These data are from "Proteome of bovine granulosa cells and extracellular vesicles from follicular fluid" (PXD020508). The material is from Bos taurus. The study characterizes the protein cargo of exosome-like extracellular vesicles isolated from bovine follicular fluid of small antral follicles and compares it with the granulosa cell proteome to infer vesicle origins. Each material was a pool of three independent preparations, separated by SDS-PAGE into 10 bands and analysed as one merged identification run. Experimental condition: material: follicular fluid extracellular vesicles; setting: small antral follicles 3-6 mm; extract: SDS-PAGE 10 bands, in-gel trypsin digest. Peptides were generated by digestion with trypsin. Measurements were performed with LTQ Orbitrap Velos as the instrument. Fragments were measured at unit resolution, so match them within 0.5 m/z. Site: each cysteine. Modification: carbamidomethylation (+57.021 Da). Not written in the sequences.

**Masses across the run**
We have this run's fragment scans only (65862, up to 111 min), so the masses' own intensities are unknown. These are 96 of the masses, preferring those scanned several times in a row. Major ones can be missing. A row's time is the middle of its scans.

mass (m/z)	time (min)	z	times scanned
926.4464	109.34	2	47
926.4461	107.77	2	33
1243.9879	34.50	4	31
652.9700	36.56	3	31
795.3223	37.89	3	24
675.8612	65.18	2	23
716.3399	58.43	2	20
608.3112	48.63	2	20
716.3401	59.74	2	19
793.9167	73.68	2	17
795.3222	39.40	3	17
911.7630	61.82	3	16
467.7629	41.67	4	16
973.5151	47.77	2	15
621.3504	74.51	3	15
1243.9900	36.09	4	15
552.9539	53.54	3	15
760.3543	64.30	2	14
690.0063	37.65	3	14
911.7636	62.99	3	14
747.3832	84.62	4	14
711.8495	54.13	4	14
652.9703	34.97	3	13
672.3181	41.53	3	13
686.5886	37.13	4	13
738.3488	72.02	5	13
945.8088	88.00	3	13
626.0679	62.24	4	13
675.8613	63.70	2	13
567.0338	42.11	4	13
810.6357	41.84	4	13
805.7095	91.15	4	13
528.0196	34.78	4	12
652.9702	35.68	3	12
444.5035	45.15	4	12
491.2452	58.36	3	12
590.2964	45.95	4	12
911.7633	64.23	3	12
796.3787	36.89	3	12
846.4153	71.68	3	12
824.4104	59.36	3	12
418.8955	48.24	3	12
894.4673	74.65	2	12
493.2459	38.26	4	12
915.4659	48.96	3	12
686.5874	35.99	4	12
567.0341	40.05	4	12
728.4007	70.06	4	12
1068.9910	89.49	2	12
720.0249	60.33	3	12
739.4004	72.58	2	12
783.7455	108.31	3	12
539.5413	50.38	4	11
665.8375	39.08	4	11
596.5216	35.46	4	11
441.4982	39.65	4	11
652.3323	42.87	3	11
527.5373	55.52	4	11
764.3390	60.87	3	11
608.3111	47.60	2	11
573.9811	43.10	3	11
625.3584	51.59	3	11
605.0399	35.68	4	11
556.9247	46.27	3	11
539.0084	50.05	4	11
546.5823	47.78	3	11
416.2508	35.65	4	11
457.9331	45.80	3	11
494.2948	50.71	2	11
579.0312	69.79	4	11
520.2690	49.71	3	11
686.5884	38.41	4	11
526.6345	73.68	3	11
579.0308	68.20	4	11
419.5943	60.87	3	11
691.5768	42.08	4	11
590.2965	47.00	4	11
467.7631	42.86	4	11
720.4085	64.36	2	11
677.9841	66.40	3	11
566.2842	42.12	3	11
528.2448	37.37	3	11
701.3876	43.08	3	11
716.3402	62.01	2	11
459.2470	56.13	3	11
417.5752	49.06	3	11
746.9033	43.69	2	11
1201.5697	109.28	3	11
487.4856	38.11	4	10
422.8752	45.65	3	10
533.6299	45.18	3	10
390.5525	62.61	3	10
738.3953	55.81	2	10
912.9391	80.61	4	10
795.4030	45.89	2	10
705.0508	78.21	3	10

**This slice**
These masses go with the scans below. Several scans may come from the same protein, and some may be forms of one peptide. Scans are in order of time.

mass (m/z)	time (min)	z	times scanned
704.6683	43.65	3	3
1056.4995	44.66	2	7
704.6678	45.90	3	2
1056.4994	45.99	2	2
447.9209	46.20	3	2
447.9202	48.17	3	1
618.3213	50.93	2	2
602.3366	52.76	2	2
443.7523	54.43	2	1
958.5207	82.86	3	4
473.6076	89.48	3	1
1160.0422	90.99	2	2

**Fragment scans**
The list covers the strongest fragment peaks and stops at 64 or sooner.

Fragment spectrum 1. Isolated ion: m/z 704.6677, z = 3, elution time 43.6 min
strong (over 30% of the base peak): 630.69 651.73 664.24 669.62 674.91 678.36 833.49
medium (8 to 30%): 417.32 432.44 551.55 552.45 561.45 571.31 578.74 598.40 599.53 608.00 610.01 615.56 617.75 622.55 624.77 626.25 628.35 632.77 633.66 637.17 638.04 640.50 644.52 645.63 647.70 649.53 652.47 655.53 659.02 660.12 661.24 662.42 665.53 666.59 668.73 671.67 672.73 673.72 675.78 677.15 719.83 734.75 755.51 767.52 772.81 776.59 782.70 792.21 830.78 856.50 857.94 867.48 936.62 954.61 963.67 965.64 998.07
Ions assigned:
833.49 y8
655.53 y13^2
640.50 b13^2
561.45 y11^2 or b6
963.67 y19^2
776.59 y15^2
649.53 y6
719.83 y14^2
Putative peptide: VSSASEIESTSNSPSSSSLQK
Match confidence: high
Other possibilities: none
Protein: Copper-transporting ATPase 1 (ATP7A, A0A3Q1ML70)

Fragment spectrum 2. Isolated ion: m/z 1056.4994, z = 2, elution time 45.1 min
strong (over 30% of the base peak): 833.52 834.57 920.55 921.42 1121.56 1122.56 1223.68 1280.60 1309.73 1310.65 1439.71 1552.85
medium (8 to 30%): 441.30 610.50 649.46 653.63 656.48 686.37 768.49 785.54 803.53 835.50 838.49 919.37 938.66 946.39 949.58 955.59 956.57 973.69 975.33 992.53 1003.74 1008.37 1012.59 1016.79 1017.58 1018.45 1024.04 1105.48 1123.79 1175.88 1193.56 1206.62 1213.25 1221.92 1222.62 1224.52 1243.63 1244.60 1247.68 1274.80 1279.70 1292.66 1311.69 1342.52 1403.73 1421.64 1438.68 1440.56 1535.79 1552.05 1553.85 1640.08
Ions assigned:
833.52 y8
920.55 y9
834.57 y8 isotope
1309.73 y13
1121.56 y11
921.42 y9 isotope
1438.68 y14
1222.62 y12
1292.66 y13-17
803.53 b8
649.46 y6
656.48 b7-18
1279.70 b13
785.54 b8-18
Putative peptide: VSSASEIESTSNSPSSSSLQK
Match confidence: high
Other possibilities: none
Protein: Copper-transporting ATPase 1 (ATP7A, A0A3Q1ML70)

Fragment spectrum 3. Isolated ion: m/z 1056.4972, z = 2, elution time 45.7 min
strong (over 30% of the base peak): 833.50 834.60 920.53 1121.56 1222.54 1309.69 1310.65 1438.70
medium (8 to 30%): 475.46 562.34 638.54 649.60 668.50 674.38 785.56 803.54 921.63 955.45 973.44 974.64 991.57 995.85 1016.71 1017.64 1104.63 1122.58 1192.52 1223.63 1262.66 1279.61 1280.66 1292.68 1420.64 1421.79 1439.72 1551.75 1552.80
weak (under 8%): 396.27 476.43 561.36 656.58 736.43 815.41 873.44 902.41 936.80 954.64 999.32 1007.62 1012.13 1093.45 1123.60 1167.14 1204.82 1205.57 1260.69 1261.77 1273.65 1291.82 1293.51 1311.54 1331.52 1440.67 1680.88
Same precursor as scan 2. Recurring here: scan 2's b8, b13, y8, y9, y11, y12, y13 and y14.
Ions assigned:
833.50 y8
920.53 y9
1438.70 y14
1121.56 y11
1309.69 y13
1222.54 y12
834.60 y8 isotope
1310.65 y13 isotope
1439.72 y14 isotope
1122.58 y11 isotope
921.63 y9 isotope
1551.75 y15
1279.61 b13
1223.63 y12 isotope
1280.66 b13 isotope
1552.80 y15 isotope
1292.68 y13-17
1192.52 b12
674.38 b7
803.54 b8
1104.63 y11-17
1262.66 b13-17
1420.64 y14-18
973.44 b10-18
475.46 y4
991.57 b10
562.34 y5
815.41 y8-18
902.41 y9-18
873.44 b9-17
736.43 y7
1293.51 y13-17 isotope
954.64 y19-18^2
1680.88 y16
Putative peptide: VSSASEIESTSNSPSSSSLQK
Match confidence: very high
Other possibilities: none
Protein: Copper-transporting ATPase 1 (ATP7A, A0A3Q1ML70)

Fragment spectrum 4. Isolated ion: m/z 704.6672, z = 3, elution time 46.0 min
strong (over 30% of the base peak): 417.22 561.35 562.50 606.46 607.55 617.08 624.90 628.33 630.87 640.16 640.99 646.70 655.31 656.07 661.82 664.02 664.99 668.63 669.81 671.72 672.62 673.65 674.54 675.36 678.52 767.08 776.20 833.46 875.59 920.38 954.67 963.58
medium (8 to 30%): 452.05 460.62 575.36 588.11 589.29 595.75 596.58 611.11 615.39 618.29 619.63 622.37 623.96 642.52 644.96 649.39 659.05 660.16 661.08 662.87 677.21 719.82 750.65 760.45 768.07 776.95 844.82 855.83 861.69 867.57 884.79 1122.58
Same neutral mass as scan 3, in a different charge state and at about the same time. Shared peaks include that scan's b7, y5 and y8.
Ions assigned:
833.46 y8
674.54 b7
776.20 b16^2
655.31 y13^2
920.38 y9 or y18^2
562.50 y5
561.35 b6 or y11^2
963.58 y19^2
719.82 y14^2
649.39 y6
884.79 y17^2
Putative peptide: VSSASEIESTSNSPSSSSLQK
Match confidence: high
Other possibilities: none
Protein: Copper-transporting ATPase 1 (ATP7A, A0A3Q1ML70)

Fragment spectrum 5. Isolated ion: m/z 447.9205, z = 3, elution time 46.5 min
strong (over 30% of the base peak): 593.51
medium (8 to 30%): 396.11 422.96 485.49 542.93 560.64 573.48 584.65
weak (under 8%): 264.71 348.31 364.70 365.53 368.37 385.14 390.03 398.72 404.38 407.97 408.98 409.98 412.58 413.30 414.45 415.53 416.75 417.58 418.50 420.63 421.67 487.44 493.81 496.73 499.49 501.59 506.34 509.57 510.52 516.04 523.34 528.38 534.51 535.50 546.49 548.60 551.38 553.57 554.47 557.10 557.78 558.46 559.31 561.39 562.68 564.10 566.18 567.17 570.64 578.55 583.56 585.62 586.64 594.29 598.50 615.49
Ions assigned:
593.51 y10^2
584.65 b11^2 or y10-18^2
485.49 y8^2
542.93 y9^2
396.11 y10^3
528.38 y4
Putative peptide: GVTDIKISPQQR
Match confidence: very high
Other possibilities: none
Protein: Copper-transporting ATPase 1 (ATP7A, A0A3Q1ML70)

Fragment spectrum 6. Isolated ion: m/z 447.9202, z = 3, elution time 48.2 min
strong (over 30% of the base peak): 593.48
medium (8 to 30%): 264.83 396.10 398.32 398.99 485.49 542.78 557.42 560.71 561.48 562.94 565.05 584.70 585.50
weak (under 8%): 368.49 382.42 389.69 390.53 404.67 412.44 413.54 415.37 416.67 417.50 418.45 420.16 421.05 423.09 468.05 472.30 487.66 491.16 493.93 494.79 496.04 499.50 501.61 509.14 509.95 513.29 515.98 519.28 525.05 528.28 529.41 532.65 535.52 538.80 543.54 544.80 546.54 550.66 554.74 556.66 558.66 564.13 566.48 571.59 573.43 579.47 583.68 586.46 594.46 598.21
Same precursor as scan 5, but 2 min later. Shared peaks include that scan's y4, y8^2, y9^2, y10^2 and y10^3.
Ions assigned:
593.48 y10^2
485.49 y8^2
542.78 y9^2
264.83 y4^2
396.10 y10^3
528.28 y4
Putative peptide: GVTDIKISPQQR
Match confidence: high
Other possibilities: none
Protein: Copper-transporting ATPase 1 (ATP7A, A0A3Q1ML70)

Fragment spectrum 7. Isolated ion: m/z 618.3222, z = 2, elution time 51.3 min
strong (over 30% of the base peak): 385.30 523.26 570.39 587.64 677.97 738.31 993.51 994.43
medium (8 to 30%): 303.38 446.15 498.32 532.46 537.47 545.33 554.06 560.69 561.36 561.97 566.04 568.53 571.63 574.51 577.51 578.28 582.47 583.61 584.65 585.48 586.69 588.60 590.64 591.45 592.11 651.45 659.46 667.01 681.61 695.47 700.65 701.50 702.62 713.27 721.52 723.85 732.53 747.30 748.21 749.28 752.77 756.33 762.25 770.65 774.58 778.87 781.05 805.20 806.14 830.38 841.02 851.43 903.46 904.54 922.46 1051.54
Ions assigned:
738.31 y6
523.26 y4
385.30 b4
713.27 b7
498.32 b5
585.48 b6
651.45 y5
1051.54 y9
695.47 b7-18
922.46 y8
851.43 y7
Putative peptide: AIEAISQGQYR
Match confidence: very high
Other possibilities: none
Protein: Copper-transporting ATPase 1 (ATP7A, A0A3Q1ML70)

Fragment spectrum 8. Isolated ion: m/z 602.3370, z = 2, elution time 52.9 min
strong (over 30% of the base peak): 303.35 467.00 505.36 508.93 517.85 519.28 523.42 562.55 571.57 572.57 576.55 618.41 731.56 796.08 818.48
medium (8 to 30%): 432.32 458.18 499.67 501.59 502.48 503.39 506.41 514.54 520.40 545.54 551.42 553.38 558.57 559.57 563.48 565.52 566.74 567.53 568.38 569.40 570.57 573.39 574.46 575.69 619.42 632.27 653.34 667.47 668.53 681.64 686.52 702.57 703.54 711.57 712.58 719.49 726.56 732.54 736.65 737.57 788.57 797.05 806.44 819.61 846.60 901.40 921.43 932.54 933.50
Ions assigned:
303.35 y2
618.41 y5
505.36 y4
731.56 y6
523.42 y9^2
818.48 y7
467.00 y8^2
569.40 b6-17
932.54 y8
819.61 y7 isotope
619.42 y5 isotope
732.54 y6 isotope
506.41 y4 isotope
933.50 y8 isotope
Putative peptide: ASINSLLSDKR
Match confidence: very high
Other possibilities: none
Protein: Copper-transporting ATPase 1 (ATP7A, A0A3Q1ML70)

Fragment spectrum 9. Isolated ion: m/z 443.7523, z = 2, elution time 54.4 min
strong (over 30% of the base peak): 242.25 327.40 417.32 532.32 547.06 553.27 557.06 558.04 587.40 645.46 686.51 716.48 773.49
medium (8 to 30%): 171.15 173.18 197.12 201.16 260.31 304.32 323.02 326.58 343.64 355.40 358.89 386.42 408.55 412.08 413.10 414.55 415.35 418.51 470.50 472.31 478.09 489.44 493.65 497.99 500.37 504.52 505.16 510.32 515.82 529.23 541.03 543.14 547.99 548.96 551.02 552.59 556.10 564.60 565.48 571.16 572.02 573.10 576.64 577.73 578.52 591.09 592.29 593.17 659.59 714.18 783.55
Ions assigned:
532.32 y4
773.49 y7
645.46 y5
242.25 b3
716.48 y6
417.32 y3
171.15 b2
355.40 b4
358.89 y6^2
418.51 y3 isotope
304.32 y2
Putative peptide: LGAIDIER
Match confidence: very high
Other possibilities: none
Protein: Copper-transporting ATPase 1 (ATP7A, A0A3Q1ML70)

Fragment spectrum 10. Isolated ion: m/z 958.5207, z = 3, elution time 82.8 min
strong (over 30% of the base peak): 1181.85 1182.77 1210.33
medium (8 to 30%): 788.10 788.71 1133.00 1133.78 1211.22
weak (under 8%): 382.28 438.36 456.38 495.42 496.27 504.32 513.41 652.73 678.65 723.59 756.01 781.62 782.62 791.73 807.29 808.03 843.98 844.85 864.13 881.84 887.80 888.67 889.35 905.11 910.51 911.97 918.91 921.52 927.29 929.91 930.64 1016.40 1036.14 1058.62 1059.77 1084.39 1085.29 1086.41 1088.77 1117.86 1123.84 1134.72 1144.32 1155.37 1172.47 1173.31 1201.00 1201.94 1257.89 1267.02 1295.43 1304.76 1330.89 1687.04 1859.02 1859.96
Ions assigned:
788.10 y24^3
1133.00 y23^2
781.62 y7
1084.39 y22^2
929.91 y19^2
844.85 y26^3
843.98 y17^2
Putative peptide: LTAGLGPPPPDGDLGPDAAGPLLPGRPQVK
Match confidence: high
Other possibilities: none
Protein: Carboxypeptidase D (CPD, E1BLR9)

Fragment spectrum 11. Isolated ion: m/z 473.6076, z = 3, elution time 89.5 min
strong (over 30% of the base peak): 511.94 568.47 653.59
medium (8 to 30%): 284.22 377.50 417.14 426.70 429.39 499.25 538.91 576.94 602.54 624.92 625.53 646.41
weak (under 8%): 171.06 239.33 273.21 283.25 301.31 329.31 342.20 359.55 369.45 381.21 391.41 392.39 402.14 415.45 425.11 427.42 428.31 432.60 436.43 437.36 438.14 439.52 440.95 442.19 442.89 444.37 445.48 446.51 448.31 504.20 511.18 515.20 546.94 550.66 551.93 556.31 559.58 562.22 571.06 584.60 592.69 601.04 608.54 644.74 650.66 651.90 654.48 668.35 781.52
Ions assigned:
653.59 y11^2
568.47 y9^2
511.94 b5 or y8^2
538.91 y4
624.92 y10^2
Putative peptide: LGLLDRIVNYSR
Match confidence: very high
Other possibilities: none
Protein: Copper-transporting ATPase 1 (ATP7A, A0A3Q1ML70)

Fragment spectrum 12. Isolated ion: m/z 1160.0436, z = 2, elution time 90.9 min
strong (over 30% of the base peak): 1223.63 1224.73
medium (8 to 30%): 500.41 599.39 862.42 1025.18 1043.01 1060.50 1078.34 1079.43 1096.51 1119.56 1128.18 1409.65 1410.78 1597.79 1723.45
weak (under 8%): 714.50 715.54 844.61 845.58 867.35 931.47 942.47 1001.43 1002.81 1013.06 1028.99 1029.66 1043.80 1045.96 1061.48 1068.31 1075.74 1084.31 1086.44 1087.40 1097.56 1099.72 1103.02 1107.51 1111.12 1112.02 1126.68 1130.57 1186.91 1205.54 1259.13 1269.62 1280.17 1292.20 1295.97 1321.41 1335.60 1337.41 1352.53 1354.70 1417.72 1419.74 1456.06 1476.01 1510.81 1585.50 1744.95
Ions assigned:
1223.63 y11
1224.73 y11 isotope
1043.01 y19^2
1096.51 b10
1078.34 b10-18
500.41 y4
1409.65 y13
599.39 y5
1597.79 y15
1410.78 y13 isotope
942.47 y8
1126.68 y10
1744.95 y16
1097.56 b10 isotope
1205.54 y11-18
1510.81 y14
714.50 y6
1029.66 y9
1335.60 y12-17
Putative peptide: SFPDQFSTGEPPSLDDVPEVR
Match confidence: very high
Other possibilities: none
Protein: Carboxypeptidase D (CPD, E1BLR9)

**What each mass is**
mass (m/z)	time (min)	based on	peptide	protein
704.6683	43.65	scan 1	VSSASEIESTSNSPSSSSLQK	ATP7A
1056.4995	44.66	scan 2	VSSASEIESTSNSPSSSSLQK	ATP7A
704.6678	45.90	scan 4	VSSASEIESTSNSPSSSSLQK	ATP7A
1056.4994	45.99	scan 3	VSSASEIESTSNSPSSSSLQK	ATP7A
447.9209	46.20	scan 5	GVTDIKISPQQR	ATP7A
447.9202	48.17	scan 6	GVTDIKISPQQR	ATP7A
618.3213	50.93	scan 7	AIEAISQGQYR	ATP7A
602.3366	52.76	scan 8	ASINSLLSDKR	ATP7A
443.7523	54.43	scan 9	LGAIDIER	ATP7A
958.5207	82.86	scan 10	LTAGLGPPPPDGDLGPDAAGPLLPGRPQVK	CPD
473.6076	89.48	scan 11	LGLLDRIVNYSR	ATP7A
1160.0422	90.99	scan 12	SFPDQFSTGEPPSLDDVPEVR	CPD

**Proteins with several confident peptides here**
- Scans 1, 2, 3, 4, 5, 6, 7, 8, 9 and 11: 6 peptides of Copper-transporting ATPase 1 (ATP7A, A0A3Q1ML70). These scans cover residues 129-140, 264-271, 351-382 and 1467-1489 of its 1517 residues.
- Scans 10 and 12: 2 peptides of Carboxypeptidase D (CPD, E1BLR9). These scans cover residues 103-132 and 218-238 of its 1377 residues.